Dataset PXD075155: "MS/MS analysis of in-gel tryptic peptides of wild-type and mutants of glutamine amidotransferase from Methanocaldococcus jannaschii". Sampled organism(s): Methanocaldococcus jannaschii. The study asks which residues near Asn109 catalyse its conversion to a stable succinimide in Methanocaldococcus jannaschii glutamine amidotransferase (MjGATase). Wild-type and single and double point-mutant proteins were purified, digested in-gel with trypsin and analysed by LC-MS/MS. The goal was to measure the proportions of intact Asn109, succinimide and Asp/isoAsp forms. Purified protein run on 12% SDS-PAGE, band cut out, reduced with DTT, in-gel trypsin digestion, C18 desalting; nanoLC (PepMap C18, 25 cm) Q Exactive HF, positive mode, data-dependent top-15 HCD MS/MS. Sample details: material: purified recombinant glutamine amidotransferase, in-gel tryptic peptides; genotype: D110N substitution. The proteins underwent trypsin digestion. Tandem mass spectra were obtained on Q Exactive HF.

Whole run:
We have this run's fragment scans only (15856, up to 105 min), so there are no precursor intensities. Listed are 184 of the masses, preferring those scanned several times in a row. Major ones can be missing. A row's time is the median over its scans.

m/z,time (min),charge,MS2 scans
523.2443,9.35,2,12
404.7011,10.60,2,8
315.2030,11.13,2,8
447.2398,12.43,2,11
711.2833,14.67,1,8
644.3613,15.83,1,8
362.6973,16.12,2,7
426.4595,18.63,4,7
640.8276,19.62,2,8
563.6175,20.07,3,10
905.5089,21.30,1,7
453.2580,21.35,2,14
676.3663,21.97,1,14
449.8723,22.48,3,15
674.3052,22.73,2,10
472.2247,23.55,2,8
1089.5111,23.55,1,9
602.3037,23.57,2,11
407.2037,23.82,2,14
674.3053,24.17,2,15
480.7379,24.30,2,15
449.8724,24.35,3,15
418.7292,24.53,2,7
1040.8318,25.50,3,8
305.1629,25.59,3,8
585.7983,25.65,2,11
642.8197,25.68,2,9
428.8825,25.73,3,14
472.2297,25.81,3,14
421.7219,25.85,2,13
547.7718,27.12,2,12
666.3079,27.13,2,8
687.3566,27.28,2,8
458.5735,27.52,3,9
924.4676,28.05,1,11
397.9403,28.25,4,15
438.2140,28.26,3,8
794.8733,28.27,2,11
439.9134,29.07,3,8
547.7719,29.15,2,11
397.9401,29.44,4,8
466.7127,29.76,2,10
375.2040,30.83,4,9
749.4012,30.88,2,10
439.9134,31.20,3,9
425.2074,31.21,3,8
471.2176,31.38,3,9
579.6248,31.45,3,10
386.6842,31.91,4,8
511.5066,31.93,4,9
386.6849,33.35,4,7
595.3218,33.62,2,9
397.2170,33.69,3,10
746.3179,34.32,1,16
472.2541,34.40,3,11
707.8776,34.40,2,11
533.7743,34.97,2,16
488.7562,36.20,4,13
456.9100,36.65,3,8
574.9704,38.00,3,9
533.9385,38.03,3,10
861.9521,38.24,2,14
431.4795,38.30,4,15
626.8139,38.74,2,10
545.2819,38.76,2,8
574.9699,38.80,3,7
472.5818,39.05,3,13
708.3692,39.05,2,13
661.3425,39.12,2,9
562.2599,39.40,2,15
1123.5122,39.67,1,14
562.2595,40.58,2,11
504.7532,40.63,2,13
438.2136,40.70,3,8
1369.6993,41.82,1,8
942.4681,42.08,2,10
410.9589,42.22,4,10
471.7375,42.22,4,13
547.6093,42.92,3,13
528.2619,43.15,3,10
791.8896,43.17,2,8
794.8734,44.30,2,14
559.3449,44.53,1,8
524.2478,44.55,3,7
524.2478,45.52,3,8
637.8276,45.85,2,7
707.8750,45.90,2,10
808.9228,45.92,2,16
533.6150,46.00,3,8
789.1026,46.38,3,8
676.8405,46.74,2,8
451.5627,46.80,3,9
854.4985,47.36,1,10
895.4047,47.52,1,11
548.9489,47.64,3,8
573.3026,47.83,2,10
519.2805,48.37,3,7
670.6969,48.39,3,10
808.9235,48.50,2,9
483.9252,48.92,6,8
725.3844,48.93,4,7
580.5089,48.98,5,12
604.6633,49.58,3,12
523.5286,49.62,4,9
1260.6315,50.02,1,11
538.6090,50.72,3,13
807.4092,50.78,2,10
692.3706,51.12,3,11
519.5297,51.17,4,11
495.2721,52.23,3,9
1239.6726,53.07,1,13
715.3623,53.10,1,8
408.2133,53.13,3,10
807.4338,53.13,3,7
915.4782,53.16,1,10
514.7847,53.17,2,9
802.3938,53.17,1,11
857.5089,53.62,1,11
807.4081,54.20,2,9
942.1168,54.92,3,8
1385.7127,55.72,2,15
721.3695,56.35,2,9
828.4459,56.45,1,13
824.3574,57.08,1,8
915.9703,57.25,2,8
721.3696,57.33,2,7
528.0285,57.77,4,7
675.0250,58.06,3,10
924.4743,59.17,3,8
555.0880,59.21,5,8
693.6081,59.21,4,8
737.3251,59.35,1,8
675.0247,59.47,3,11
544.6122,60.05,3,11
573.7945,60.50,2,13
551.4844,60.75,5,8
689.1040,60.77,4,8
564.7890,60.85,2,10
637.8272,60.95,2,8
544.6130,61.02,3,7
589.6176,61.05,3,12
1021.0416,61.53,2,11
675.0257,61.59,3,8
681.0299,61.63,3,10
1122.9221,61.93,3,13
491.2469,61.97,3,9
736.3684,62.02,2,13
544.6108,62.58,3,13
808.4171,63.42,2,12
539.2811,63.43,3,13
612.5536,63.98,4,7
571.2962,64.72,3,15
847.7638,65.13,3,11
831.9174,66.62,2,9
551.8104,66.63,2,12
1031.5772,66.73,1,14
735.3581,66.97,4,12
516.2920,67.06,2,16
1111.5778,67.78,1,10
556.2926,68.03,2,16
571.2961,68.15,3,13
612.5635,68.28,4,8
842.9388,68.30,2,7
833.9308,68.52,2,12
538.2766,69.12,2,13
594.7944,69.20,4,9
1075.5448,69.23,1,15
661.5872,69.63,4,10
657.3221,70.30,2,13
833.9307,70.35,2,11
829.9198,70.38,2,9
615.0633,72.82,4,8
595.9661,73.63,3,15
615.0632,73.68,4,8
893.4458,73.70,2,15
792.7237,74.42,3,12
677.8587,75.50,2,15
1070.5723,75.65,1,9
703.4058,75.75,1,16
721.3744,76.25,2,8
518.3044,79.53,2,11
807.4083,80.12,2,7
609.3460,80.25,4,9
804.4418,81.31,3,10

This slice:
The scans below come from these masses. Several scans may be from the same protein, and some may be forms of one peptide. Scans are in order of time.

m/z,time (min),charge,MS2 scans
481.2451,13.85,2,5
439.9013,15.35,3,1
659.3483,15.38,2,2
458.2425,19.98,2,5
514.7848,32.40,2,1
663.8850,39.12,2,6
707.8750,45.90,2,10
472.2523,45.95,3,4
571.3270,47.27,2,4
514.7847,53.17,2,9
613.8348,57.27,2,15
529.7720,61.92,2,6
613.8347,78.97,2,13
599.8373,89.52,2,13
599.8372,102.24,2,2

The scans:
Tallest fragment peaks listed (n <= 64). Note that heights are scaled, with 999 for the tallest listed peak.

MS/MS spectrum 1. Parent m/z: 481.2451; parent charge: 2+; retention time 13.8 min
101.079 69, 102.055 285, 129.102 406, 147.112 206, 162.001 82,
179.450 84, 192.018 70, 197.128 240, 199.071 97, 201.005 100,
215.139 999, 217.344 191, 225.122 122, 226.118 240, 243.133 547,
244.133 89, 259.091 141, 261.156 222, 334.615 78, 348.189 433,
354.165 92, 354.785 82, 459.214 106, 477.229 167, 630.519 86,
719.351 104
Hits:
- LEEIESNK [high, 98%]
Protein: GMP synthase [glutamine-hydrolyzing] subunit A (guaAA, Q58970)
Annotated peaks: 147.11 is y1; 261.16 is y2; 348.19 is y3; 477.23 is y4; 719.35 is y6; 243.13 is b2; 129.10 is y1-H2O; 244.13 is y2-NH3; 459.21 is y4-H2O; 225.12 is b2-H2O; 354.17 is b3-H2O; 215.14 is a2; 259.09 is internal EE; 102.06 is immonium E

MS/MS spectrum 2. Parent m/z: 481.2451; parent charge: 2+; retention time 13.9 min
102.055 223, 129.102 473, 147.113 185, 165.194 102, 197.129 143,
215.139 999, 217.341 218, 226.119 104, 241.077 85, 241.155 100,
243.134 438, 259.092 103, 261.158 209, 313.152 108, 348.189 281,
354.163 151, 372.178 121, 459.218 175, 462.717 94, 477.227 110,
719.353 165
Same precursor as scan 1 and at about the same time. The peaks in common include that scan's b2, y1, y2, y3, y4 and y6.
Hits:
- LEEIESNK [high, 99%]
Protein: GMP synthase [glutamine-hydrolyzing] subunit A (guaAA, Q58970)
Annotated peaks: 147.11 is y1; 261.16 is y2; 348.19 is y3; 477.23 is y4; 719.35 is y6; 243.13 is b2; 372.18 is b3; 129.10 is y1-H2O; 459.22 is y4-H2O; 354.16 is b3-H2O; 215.14 is a2; 259.09 is internal EE; 102.06 is immonium E

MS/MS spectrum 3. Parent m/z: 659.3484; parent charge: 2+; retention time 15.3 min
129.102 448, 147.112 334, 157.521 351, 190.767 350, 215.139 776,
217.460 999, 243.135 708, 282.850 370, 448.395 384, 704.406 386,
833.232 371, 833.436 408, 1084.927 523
Against scan 1, the neutral mass is about 356.21 Da heavier. Shared peaks include that scan's b2 and y1. Shifted by that mass: that scan's y3 to 704.41 (y6 here), y4 to 833.44 (y7 here).
Hits:
- LEEIESNKEVK [fairly high, 90%]
Protein: GMP synthase [glutamine-hydrolyzing] subunit A (guaAA, Q58970)
Annotated peaks: 147.11 is y1; 704.41 is y6; 833.44 is y7; 243.14 is b2; 129.10 is y1-H2O; 215.14 is a2

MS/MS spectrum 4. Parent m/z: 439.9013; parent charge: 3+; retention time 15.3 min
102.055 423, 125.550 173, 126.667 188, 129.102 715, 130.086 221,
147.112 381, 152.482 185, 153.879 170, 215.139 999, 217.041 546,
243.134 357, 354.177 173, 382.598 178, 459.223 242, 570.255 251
Hits:
- LEEIESNKEVK [low, 60%]
Protein: GMP synthase [glutamine-hydrolyzing] subunit A (guaAA, Q58970), if the peptide is right
Annotated peaks: 147.11 is y1; 243.13 is b2; 129.10 is y1-H2O; 130.09 is y1-NH3; 215.14 is a2; 459.22 is internal ESNK; 102.06 is immonium E

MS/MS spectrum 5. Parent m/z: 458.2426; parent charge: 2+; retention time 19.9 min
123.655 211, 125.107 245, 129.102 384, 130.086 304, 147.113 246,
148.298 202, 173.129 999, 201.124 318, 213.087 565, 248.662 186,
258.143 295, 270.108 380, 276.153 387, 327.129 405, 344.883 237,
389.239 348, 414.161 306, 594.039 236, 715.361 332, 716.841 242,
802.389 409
Hits:
- LSGGPDIEK [high, 99%]
Protein: GMP synthase [glutamine-hydrolyzing] subunit A (guaAA, Q58970)
Annotated peaks: 147.11 is y1; 276.15 is y2; 389.24 is y3; 715.36 is y7; 802.39 is y8; 201.12 is b2; 258.14 is b3; 129.10 is y1-H2O; 130.09 is y1-NH3; 173.13 is a2; 213.09 is internal PD; 270.11 is internal GPD; 327.13 is internal GGPD

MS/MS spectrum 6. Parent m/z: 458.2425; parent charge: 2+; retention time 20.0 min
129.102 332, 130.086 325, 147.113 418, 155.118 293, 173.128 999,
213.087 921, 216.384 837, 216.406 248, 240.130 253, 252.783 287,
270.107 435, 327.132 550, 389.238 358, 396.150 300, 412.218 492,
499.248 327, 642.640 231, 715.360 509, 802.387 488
The same precursor as scan 5 and at about the same time. Recurring here: scan 5's y1, y3, y7 and y8.
Hits:
- LSGGPDIEK [high, 99%]
Protein: GMP synthase [glutamine-hydrolyzing] subunit A (guaAA, Q58970)
Annotated peaks: 147.11 is y1; 389.24 is y3; 715.36 is y7; 802.39 is y8; 412.22 is b5; 129.10 is y1-H2O; 130.09 is y1-NH3; 240.13 is b3-H2O; 173.13 is a2; 213.09 is internal PD; 270.11 is internal GPD

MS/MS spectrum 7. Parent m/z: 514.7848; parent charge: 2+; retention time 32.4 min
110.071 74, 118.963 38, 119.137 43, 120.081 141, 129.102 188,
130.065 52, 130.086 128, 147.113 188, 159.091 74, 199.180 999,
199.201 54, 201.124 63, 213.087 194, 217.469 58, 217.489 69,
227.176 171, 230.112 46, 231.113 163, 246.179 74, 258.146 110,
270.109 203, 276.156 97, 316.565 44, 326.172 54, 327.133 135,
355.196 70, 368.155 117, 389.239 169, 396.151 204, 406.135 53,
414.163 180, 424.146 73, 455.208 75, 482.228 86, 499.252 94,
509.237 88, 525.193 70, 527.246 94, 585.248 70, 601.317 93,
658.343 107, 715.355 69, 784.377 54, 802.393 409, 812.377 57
Relative to scan 5, the neutral mass is about 113.08 Da heavier. The peaks in common include scan 5's y1, y2, y3, y7 and y8.
Hits:
- ILSGGPDIEK [high, 99%]
Protein: GMP synthase [glutamine-hydrolyzing] subunit A (guaAA, Q58970)
Annotated peaks: 147.11 is y1; 276.16 is y2; 389.24 is y3; 601.32 is y5; 658.34 is y6; 715.36 is y7; 802.39 is y8; 227.18 is b2; 129.10 is y1-H2O; 130.09 is y1-NH3; 258.15 is y2-H2O; 784.38 is y8-H2O; 199.18 is a2; 201.12 is internal LS; 213.09 is internal PD; 270.11 is internal GPD; 326.17 is internal PDI

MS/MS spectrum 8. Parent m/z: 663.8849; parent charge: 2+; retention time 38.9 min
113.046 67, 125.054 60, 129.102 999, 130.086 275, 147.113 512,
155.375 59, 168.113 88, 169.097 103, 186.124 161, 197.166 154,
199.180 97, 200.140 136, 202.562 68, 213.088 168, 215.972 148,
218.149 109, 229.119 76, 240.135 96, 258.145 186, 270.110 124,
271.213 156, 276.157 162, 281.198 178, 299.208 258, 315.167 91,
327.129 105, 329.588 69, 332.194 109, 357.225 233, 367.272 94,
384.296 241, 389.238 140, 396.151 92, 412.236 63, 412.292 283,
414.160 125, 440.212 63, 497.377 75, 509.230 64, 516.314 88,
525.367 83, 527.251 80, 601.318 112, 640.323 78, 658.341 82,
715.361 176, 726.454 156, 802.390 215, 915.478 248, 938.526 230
Compared with scan 7, the neutral mass is about 298.20 Da heavier. The peaks in common include that scan's y1, y2, y3, y5, y6, y7 and y8.
Hits:
- KGIILSGGPDIEK [high, 99%]
Protein: GMP synthase [glutamine-hydrolyzing] subunit A (guaAA, Q58970)
Annotated peaks: 147.11 is y1; 276.16 is y2; 389.24 is y3; 601.32 is y5; 658.34 is y6; 715.36 is y7; 802.39 is y8; 915.48 is y9; 186.12 is b2; 299.21 is b3; 412.29 is b4; 726.45 is b8; 938.53 is b10; 129.10 is y1-H2O; 130.09 is y1-NH3; 258.15 is y2-H2O; 640.32 is y6-H2O; 168.11 is b2-H2O; 169.10 is b2-NH3; 281.20 is b3-H2O; 271.21 is a3; 384.30 is a4; 213.09 is internal PD; 229.12 is internal DI; 270.11 is internal GPD; 315.17 is internal LSGG; 327.13 is internal GGPD

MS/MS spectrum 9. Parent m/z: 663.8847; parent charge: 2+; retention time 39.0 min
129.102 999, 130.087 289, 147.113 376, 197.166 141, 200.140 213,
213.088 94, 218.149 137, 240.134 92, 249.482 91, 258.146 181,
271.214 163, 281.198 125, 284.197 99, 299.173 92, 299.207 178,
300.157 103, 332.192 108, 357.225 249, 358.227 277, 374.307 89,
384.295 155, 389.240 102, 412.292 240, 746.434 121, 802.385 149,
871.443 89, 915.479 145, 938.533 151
Same precursor as scan 8 and at about the same time. The peaks in common include scan 8's b3, b4, b10, y1, y3, y8 and y9.
Hits:
- KGIILSGGPDIEK [fairly high, 90%]
Protein: GMP synthase [glutamine-hydrolyzing] subunit A (guaAA, Q58970)
Annotated peaks: 147.11 is y1; 389.24 is y3; 802.39 is y8; 915.48 is y9; 299.21 is b3; 412.29 is b4; 938.53 is b10; 129.10 is y1-H2O; 130.09 is y1-NH3; 258.15 is y2-H2O; 281.20 is b3-H2O; 271.21 is a3; 384.30 is a4; 213.09 is internal PD; 284.20 is internal GII

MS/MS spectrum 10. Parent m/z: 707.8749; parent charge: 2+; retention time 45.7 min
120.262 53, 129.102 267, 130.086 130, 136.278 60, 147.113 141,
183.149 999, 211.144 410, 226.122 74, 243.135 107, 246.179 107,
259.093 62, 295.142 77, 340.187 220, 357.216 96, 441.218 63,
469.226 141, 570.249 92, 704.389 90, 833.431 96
Against scan 3, this peptide measures about 97.05 Da heavier. The peaks in common include scan 3's y1, y6 and y7. Moved by the same mass: that scan's b2 to 340.19 (b3 here).
Hits:
- PLEEIESNKEVK [high, 99%]
Protein: GMP synthase [glutamine-hydrolyzing] subunit A (guaAA, Q58970)
Annotated peaks: 147.11 is y1; 246.18 is y2; 704.39 is y6; 833.43 is y7; 211.14 is b2; 340.19 is b3; 469.23 is b4; 129.10 is y1-H2O; 130.09 is y1-NH3; 357.22 is y3-H2O; 183.15 is a2; 259.09 is internal EE

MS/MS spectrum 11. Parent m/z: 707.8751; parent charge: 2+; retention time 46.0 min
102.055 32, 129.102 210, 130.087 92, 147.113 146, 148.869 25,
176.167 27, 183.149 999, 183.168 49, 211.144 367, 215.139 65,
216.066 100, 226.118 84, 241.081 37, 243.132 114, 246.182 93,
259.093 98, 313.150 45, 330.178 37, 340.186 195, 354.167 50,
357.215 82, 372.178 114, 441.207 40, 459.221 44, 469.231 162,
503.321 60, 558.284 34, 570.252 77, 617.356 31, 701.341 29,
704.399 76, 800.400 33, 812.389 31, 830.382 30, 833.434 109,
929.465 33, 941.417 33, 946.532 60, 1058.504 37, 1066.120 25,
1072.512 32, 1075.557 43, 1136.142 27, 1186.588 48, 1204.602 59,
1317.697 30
Same precursor as scan 10 and at about the same time. Recurring here: scan 10's b2, b3, b4, y1, y2, y6 and y7.
Hits:
- PLEEIESNKEVK [high, 99%]
Protein: GMP synthase [glutamine-hydrolyzing] subunit A (guaAA, Q58970)
Annotated peaks: 147.11 is y1; 246.18 is y2; 503.32 is y4; 617.36 is y5; 704.40 is y6; 833.43 is y7; 946.53 is y8; 1075.56 is y9; 1204.60 is y10; 1317.70 is y11; 211.14 is b2; 340.19 is b3; 469.23 is b4; 129.10 is y1-H2O; 130.09 is y1-NH3; 357.22 is y3-H2O; 1186.59 is y10-H2O; 183.15 is a2; 215.14 is internal LE-CO; 241.08 is internal EE-H2O; 243.13 is internal LE; 259.09 is internal EE; 330.18 is internal SNK; 354.17 is internal LEE-H2O; 372.18 is internal LEE; 459.22 is internal ESNK; 102.06 is immonium E

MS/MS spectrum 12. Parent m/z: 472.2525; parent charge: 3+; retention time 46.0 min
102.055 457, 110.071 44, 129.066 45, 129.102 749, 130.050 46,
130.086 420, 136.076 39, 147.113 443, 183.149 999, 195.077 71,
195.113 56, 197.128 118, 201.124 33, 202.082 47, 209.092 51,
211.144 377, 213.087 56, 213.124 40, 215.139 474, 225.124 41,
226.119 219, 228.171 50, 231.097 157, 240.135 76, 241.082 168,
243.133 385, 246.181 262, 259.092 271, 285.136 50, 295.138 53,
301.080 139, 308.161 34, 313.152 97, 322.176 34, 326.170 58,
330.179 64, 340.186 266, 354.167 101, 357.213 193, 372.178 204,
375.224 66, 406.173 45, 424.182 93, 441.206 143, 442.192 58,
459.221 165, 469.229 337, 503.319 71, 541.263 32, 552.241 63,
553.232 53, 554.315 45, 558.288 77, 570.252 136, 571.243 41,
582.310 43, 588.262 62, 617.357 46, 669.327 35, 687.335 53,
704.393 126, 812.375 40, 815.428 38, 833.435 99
Same neutral mass as scan 11, at another charge and at about the same time. Shared peaks include scan 11's b3, b4, y1, y2, y4, y5, y6 and y7.
Hits:
- PLEEIESNKEVK [high, 99%]
Protein: GMP synthase [glutamine-hydrolyzing] subunit A (guaAA, Q58970)
Annotated peaks: 147.11 is y1; 246.18 is y2; 375.22 is y3; 503.32 is y4; 617.36 is y5; 704.39 is y6; 833.44 is y7; 211.14 is b2; 340.19 is b3; 469.23 is b4; 582.31 is b5; 129.10 is y1-H2O; 130.09 is y1-NH3; 228.17 is y2-H2O; 357.21 is y3-H2O; 815.43 is y7-H2O; 322.18 is b3-H2O; 183.15 is a2; 554.32 is a5; 202.08 is internal SN; 215.14 is internal LE-CO; 225.12 is internal LE-H2O; 231.10 is internal EE-CO; 241.08 is internal EE-H2O; 243.13 is internal LE; 259.09 is internal EE; 330.18 is internal SNK; 354.17 is internal LEE-H2O; 372.18 is internal LEE; 459.22 is internal ESNK; 102.06 is immonium E

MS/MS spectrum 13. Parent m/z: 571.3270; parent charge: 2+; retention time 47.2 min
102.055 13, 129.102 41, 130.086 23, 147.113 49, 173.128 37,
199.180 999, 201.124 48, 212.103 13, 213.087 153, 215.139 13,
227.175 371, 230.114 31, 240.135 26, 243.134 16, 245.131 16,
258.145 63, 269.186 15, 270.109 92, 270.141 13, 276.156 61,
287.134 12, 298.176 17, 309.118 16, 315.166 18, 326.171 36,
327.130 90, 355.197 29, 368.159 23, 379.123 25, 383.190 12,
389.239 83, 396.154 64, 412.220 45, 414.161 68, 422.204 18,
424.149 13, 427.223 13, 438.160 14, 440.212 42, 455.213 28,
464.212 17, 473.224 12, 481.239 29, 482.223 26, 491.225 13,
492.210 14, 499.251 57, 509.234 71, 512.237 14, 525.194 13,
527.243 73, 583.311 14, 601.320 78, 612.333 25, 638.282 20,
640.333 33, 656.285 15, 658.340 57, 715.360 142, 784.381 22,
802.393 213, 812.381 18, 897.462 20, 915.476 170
Against scan 7, this peptide measures about 113.08 Da heavier. The peaks in common include that scan's b2, y1, y2, y3, y5, y6, y7 and y8.
Hits:
- IILSGGPDIEK [high, 99%]
Protein: GMP synthase [glutamine-hydrolyzing] subunit A (guaAA, Q58970)
Annotated peaks: 147.11 is y1; 276.16 is y2; 389.24 is y3; 601.32 is y5; 658.34 is y6; 715.36 is y7; 802.39 is y8; 915.48 is y9; 227.18 is b2; 129.10 is y1-H2O; 130.09 is y1-NH3; 258.15 is y2-H2O; 583.31 is y5-H2O; 640.33 is y6-H2O; 784.38 is y8-H2O; 897.46 is y9-H2O; 199.18 is a2; 173.13 is internal LS-CO; 201.12 is internal LS; 212.10 is internal GGP; 213.09 is internal PD; 215.14 is internal IE-CO; 243.13 is internal IE; 270.11 is internal GPD; 315.17 is internal LSGG; 326.17 is internal PDI; 327.13 is internal GGPD; 383.19 is internal GPDI; 455.21 is internal PDIE; 102.06 is immonium E

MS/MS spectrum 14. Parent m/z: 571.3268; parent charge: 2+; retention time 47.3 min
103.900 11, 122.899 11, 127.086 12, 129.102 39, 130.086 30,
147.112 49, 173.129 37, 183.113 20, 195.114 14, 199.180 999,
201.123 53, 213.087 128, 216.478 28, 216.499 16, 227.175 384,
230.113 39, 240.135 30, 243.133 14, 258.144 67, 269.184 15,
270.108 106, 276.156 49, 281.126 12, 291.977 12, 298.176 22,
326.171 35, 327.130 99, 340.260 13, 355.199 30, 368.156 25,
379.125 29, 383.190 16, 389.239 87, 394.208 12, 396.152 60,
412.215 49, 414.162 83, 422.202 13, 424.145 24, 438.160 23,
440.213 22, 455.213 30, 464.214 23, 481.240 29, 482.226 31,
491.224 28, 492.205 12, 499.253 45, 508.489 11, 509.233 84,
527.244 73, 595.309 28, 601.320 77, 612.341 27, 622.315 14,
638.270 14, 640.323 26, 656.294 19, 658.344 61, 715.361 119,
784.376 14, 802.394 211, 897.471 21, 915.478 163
The same precursor as scan 13 and at about the same time. Shared peaks include that scan's y1, y2, y3, y5, y6, y7, y8 and y9.
Hits:
- IILSGGPDIEK [high, 99%]
Protein: GMP synthase [glutamine-hydrolyzing] subunit A (guaAA, Q58970)
Annotated peaks: 147.11 is y1; 276.16 is y2; 389.24 is y3; 601.32 is y5; 658.34 is y6; 715.36 is y7; 802.39 is y8; 915.48 is y9; 227.18 is b2; 340.26 is b3; 129.10 is y1-H2O; 130.09 is y1-NH3; 258.14 is y2-H2O; 784.38 is y8-H2O; 897.47 is y9-H2O; 199.18 is a2; 173.13 is internal LS-CO; 183.11 is internal LS-H2O; 201.12 is internal LS; 213.09 is internal PD; 243.13 is internal IE; 270.11 is internal GPD; 326.17 is internal PDI; 327.13 is internal GGPD; 383.19 is internal GPDI; 455.21 is internal PDIE

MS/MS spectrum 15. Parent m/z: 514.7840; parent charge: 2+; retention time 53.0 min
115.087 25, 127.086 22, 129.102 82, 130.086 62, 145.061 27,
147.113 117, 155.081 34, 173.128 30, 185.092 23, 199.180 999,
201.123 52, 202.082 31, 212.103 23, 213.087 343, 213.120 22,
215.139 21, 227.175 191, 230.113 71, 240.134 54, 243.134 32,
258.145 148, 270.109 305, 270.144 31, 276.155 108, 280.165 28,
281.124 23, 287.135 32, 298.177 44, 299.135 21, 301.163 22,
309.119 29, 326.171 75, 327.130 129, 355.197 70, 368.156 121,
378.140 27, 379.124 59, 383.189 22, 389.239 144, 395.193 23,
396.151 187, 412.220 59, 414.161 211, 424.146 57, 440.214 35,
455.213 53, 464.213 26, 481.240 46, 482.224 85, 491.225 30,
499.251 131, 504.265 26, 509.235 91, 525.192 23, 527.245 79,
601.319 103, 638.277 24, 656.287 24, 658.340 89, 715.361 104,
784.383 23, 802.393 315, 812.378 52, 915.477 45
Same precursor as scan 7, but 21 min later. Shared peaks include that scan's b2, y1, y2, y3, y5, y6, y7 and y8.
Hits:
- ILSGGPDIEK [high, 99%]
Protein: GMP synthase [glutamine-hydrolyzing] subunit A (guaAA, Q58970)
Annotated peaks: 147.11 is y1; 276.16 is y2; 389.24 is y3; 504.27 is y4; 601.32 is y5; 301.16 is y5 2+; 658.34 is y6; 715.36 is y7; 802.39 is y8; 915.48 is y9; 227.18 is b2; 129.10 is y1-H2O; 130.09 is y1-NH3; 258.15 is y2-H2O; 784.38 is y8-H2O; 199.18 is a2; 127.09 is internal GP-CO; 145.06 is internal SG; 155.08 is internal GP; 173.13 is internal LS-CO; 185.09 is internal PD-CO; 201.12 is internal LS; 202.08 is internal SGG; 212.10 is internal GGP; 213.09 is internal PD; 215.14 is internal IE-CO; 243.13 is internal IE; 270.11 is internal GPD; 299.14 is internal SGGP; 326.17 is internal PDI; 327.13 is internal GGPD; 383.19 is internal GPDI; 455.21 is internal PDIE

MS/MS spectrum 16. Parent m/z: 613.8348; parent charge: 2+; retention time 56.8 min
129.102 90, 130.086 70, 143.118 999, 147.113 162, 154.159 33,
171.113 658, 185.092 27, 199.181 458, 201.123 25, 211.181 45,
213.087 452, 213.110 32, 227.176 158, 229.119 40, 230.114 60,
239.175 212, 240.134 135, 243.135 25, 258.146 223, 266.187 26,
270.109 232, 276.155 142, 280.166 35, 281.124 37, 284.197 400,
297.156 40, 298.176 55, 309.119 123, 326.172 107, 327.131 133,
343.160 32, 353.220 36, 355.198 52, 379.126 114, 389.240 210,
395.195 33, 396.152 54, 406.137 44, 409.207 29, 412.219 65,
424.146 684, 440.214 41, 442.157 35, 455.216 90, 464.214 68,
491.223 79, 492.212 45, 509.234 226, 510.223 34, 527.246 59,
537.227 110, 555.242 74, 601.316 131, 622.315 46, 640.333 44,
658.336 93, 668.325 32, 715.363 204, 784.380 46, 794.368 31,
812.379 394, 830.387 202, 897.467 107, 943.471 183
Compared with scan 13, the neutral mass is about 85.02 Da heavier. Shared peaks include that scan's y1, y2, y3, y5, y6 and y7.
Hits:
- GIILS[+27.9949]GGPDIEK [fairly high, 90%]
Protein: GMP synthase [glutamine-hydrolyzing] subunit A (guaAA, Q58970)
Annotated peaks: 147.11 is y1; 276.16 is y2; 389.24 is y3; 601.32 is y5; 658.34 is y6; 715.36 is y7; 830.39 is y8; 943.47 is y9; 171.11 is b2; 284.20 is b3; 129.10 is y1-H2O; 130.09 is y1-NH3; 258.15 is y2-H2O; 640.33 is y6-H2O; 812.38 is y8-H2O; 266.19 is b3-H2O; 143.12 is a2; 185.09 is internal PD-CO; 199.18 is internal II-CO; 201.12 is internal LS[+27.9949]-CO; 213.09 is internal PD; 227.18 is internal II; 229.12 is internal LS[+27.9949]; 243.14 is internal IE; 270.11 is internal GPD; 326.17 is internal PDI; 327.13 is internal S[+27.9949]GGP; 343.16 is internal LS[+27.9949]GG; 455.22 is internal PDIE

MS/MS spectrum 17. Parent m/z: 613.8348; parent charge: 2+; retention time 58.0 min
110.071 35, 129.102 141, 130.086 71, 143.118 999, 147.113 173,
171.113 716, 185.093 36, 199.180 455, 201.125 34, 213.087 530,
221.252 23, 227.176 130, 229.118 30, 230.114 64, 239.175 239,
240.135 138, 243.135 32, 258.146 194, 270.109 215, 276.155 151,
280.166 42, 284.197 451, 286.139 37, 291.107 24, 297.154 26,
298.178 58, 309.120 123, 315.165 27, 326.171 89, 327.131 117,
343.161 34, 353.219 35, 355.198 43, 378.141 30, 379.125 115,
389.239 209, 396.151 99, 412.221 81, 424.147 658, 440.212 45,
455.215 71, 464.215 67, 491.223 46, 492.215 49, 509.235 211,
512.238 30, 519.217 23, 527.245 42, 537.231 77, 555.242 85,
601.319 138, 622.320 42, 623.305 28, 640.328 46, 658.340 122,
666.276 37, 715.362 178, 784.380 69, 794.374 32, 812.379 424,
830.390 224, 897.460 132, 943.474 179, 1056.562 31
The same precursor as scan 16. The peaks in common include that scan's y1, y2, y3, y5, y6, y7, y8 and y9.
Hits:
- GIILS[+27.9949]GGPDIEK [fairly high, 90%]
Protein: GMP synthase [glutamine-hydrolyzing] subunit A (guaAA, Q58970)
Annotated peaks: 147.11 is y1; 276.16 is y2; 389.24 is y3; 601.32 is y5; 658.34 is y6; 715.36 is y7; 830.39 is y8; 943.47 is y9; 1056.56 is y10; 171.11 is b2; 284.20 is b3; 129.10 is y1-H2O; 130.09 is y1-NH3; 258.15 is y2-H2O; 640.33 is y6-H2O; 812.38 is y8-H2O; 143.12 is a2; 185.09 is internal PD-CO; 199.18 is internal II-CO; 201.13 is internal LS[+27.9949]-CO; 213.09 is internal PD; 227.18 is internal II; 229.12 is internal LS[+27.9949]; 243.14 is internal IE; 270.11 is internal GPD; 286.14 is internal LS[+27.9949]G; 326.17 is internal PDI; 327.13 is internal S[+27.9949]GGP; 343.16 is internal LS[+27.9949]GG; 455.22 is internal PDIE

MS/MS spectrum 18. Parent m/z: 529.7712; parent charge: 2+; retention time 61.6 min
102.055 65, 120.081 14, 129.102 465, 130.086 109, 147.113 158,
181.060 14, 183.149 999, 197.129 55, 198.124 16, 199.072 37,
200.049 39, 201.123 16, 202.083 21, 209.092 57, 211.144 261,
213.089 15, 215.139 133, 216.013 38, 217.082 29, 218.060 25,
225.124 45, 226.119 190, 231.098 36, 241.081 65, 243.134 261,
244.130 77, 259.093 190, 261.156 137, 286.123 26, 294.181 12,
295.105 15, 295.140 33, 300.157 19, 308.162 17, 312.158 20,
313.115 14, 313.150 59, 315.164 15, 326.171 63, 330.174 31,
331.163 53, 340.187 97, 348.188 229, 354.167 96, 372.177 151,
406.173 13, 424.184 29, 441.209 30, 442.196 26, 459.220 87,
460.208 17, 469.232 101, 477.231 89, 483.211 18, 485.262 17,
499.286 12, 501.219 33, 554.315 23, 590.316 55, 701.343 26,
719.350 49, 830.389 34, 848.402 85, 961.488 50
Against scan 1, this peptide measures about 97.05 Da heavier. Shared peaks include scan 1's y1, y2, y3, y4 and y6. Shifted by that mass: that scan's b2 to 340.19 (b3 here).
Hits:
- PLEEIESNK [high, 99%]
Protein: GMP synthase [glutamine-hydrolyzing] subunit A (guaAA, Q58970)
Annotated peaks: 147.11 is y1; 261.16 is y2; 348.19 is y3; 477.23 is y4; 590.32 is y5; 719.35 is y6; 848.40 is y7; 961.49 is y8; 211.14 is b2; 340.19 is b3; 469.23 is b4; 129.10 is y1-H2O; 130.09 is y1-NH3; 244.13 is y2-NH3; 330.17 is y3-H2O; 331.16 is y3-NH3; 459.22 is y4-H2O; 460.21 is y4-NH3; 701.34 is y6-H2O; 830.39 is y7-H2O; 183.15 is a2; 199.07 is internal ES-H2O; 202.08 is internal SN; 215.14 is internal LE-CO; 217.08 is internal ES; 225.12 is internal LE-H2O; 231.10 is internal EE-CO; 241.08 is internal EE-H2O; 243.13 is internal LE; 259.09 is internal EE; 354.17 is internal LEE-H2O; 372.18 is internal LEE; 485.26 is internal LEEI; 501.22 is internal EEIE; 102.06 is immonium E

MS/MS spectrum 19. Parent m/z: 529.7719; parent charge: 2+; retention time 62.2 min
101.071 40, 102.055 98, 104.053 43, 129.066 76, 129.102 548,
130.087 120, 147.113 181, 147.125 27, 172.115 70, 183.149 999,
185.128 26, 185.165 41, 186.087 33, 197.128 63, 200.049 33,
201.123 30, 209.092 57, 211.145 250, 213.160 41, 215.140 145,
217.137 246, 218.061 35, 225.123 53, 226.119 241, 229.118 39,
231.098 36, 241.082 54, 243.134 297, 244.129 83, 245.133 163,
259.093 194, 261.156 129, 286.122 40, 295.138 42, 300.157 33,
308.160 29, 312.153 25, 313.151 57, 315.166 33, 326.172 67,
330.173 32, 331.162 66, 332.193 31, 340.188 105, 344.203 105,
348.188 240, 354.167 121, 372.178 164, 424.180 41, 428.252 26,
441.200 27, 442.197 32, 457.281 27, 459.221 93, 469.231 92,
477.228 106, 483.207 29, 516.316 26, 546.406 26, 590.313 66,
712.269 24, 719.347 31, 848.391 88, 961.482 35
Same precursor as scan 18. The peaks in common include scan 18's y1, y2, y3, y4, y5, y6, y7 and y8.
Hits:
- PLEEIESNK [high, 99%]
Protein: GMP synthase [glutamine-hydrolyzing] subunit A (guaAA, Q58970)
Annotated peaks: 147.11 is y1; 261.16 is y2; 348.19 is y3; 477.23 is y4; 590.31 is y5; 719.35 is y6; 848.39 is y7; 961.48 is y8; 211.15 is b2; 340.19 is b3; 469.23 is b4; 129.10 is y1-H2O; 130.09 is y1-NH3; 244.13 is y2-NH3; 330.17 is y3-H2O; 331.16 is y3-NH3; 459.22 is y4-H2O; 183.15 is a2; 215.14 is internal LE-CO; 225.12 is internal LE-H2O; 231.10 is internal EE-CO; 241.08 is internal EE-H2O; 243.13 is internal LE; 259.09 is internal EE; 354.17 is internal LEE-H2O; 372.18 is internal LEE; 102.06 is immonium E

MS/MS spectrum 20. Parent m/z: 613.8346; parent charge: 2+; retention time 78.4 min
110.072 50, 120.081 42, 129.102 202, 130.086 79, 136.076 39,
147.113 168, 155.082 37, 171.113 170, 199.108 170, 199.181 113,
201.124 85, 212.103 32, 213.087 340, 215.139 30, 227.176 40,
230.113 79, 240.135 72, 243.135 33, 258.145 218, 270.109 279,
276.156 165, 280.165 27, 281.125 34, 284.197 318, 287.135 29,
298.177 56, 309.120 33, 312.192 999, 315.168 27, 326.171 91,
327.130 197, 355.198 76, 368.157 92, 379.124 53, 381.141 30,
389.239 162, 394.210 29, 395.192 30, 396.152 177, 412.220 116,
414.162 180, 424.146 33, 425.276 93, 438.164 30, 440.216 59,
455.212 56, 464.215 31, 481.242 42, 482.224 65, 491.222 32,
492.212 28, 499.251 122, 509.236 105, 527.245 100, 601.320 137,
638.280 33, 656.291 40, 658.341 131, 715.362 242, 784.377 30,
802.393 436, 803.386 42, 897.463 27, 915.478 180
The same precursor as scan 16, but 22 min later. A modification may sit on another residue here, which would move the fragments between the two sites. The peaks in common include that scan's y1, y2, y3, y5, y6 and y7.
Hits:
- [+27.9949]-GIILSGGPDIEK [fairly high, 85%]
Protein: GMP synthase [glutamine-hydrolyzing] subunit A (guaAA, Q58970)
Annotated peaks: 147.11 is y1; 276.16 is y2; 389.24 is y3; 601.32 is y5; 658.34 is y6; 715.36 is y7; 802.39 is y8; 915.48 is y9; 199.11 is b2; 312.19 is b3; 425.28 is b4; 129.10 is y1-H2O; 130.09 is y1-NH3; 258.15 is y2-H2O; 784.38 is y8-H2O; 897.46 is y9-H2O; 171.11 is a2; 284.20 is a3; 155.08 is internal GP; 199.18 is internal II-CO; 201.12 is internal LS; 212.10 is internal GGP; 213.09 is internal PD; 215.14 is internal IE-CO; 227.18 is internal II; 243.14 is internal IE; 270.11 is internal GPD; 315.17 is internal LSGG; 326.17 is internal PDI; 327.13 is internal GGPD; 455.21 is internal PDIE

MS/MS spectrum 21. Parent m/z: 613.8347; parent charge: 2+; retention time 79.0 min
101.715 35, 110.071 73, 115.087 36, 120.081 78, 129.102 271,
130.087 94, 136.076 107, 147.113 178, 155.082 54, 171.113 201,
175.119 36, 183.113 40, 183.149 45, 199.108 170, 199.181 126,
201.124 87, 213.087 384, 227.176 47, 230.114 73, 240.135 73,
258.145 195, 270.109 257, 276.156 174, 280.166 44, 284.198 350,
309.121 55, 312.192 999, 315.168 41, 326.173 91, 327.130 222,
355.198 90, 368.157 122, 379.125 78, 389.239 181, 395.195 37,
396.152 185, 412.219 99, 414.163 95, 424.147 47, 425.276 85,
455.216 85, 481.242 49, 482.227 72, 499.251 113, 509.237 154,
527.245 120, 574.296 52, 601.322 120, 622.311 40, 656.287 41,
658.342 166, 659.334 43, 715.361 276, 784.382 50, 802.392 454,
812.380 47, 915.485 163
Same precursor as scan 16, but 22 min later. A modification may sit on another residue here, which would move the fragments between the two sites. Shared peaks include that scan's y1, y2, y3, y5, y6 and y7.
Hits:
- [+27.9949]-GIILSGGPDIEK [fairly high, 85%]
Protein: GMP synthase [glutamine-hydrolyzing] subunit A (guaAA, Q58970)
Annotated peaks: 147.11 is y1; 276.16 is y2; 389.24 is y3; 601.32 is y5; 658.34 is y6; 715.36 is y7; 802.39 is y8; 915.49 is y9; 199.11 is b2; 312.19 is b3; 425.28 is b4; 129.10 is y1-H2O; 130.09 is y1-NH3; 258.15 is y2-H2O; 784.38 is y8-H2O; 171.11 is a2; 284.20 is a3; 155.08 is internal GP; 183.11 is internal LS-H2O; 199.18 is internal II-CO; 201.12 is internal LS; 213.09 is internal PD; 227.18 is internal II; 270.11 is internal GPD; 315.17 is internal LSGG; 326.17 is internal PDI; 327.13 is internal GGPD; 455.22 is internal PDIE

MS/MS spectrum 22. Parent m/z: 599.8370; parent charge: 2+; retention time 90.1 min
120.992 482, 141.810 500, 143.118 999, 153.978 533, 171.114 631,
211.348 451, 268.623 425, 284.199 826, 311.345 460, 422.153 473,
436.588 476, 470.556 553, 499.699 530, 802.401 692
Against scan 20, this peptide measures about 28.00 Da lighter. The peaks in common include scan 20's y8. Shifted by that mass: scan 20's b2 to 171.11, b3 to 284.20.
Hits:
- GIILSGGPDIEK [low, 60%]
Protein: GMP synthase [glutamine-hydrolyzing] subunit A (guaAA, Q58970), if the peptide is right
Annotated peaks: 802.40 is y8; 171.11 is b2; 284.20 is b3; 143.12 is a2

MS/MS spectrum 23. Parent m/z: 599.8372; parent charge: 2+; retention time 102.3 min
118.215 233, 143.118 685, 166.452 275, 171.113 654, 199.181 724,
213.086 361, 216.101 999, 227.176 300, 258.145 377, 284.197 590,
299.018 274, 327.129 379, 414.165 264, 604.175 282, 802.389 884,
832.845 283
Relative to scan 20, the neutral mass is about 27.99 Da lighter. The peaks in common include scan 20's y8. Moved by the same mass: that scan's b2 to 171.11, b3 to 284.20.
Hits:
- GIILSGGPDIEK [medium, 75%]
Protein: GMP synthase [glutamine-hydrolyzing] subunit A (guaAA, Q58970), if the peptide is right
Annotated peaks: 802.39 is y8; 171.11 is b2; 284.20 is b3; 258.15 is y2-H2O; 143.12 is a2; 199.18 is internal II-CO; 213.09 is internal PD; 227.18 is internal II; 327.13 is internal GGPD

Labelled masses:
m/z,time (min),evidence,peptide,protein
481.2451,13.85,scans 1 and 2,LEEIESNK,guaAA
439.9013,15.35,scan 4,LEEIESNKEVK (uncertain),"guaAA, if the peptide is right"
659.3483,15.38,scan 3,LEEIESNKEVK,guaAA
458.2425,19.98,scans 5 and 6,LSGGPDIEK,guaAA
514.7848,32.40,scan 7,ILSGGPDIEK,guaAA
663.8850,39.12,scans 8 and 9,KGIILSGGPDIEK,guaAA
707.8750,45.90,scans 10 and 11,PLEEIESNKEVK,guaAA
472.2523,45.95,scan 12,PLEEIESNKEVK,guaAA
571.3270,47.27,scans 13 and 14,IILSGGPDIEK,guaAA
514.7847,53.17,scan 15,ILSGGPDIEK,guaAA
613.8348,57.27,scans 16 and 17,GIILS[+27.9949]GGPDIEK,guaAA
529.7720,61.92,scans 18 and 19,PLEEIESNK,guaAA
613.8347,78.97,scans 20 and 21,[+27.9949]-GIILSGGPDIEK,guaAA
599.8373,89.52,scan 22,GIILSGGPDIEK (uncertain),"guaAA, if the peptide is right"
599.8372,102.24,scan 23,GIILSGGPDIEK (uncertain),"guaAA, if the peptide is right"

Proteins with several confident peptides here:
- Scans 1, 2, 3, 5, 6, 7, 8, 9, 10, 11, 12, 13, 14, 15, 16, 17, 18, 19, 20 and 21: 9 peptides of GMP synthase [glutamine-hydrolyzing] subunit A (guaAA, Q58970). These scans cover residues 34-57 of its 188 residues. Scans 4, 22 and 23 may belong here too.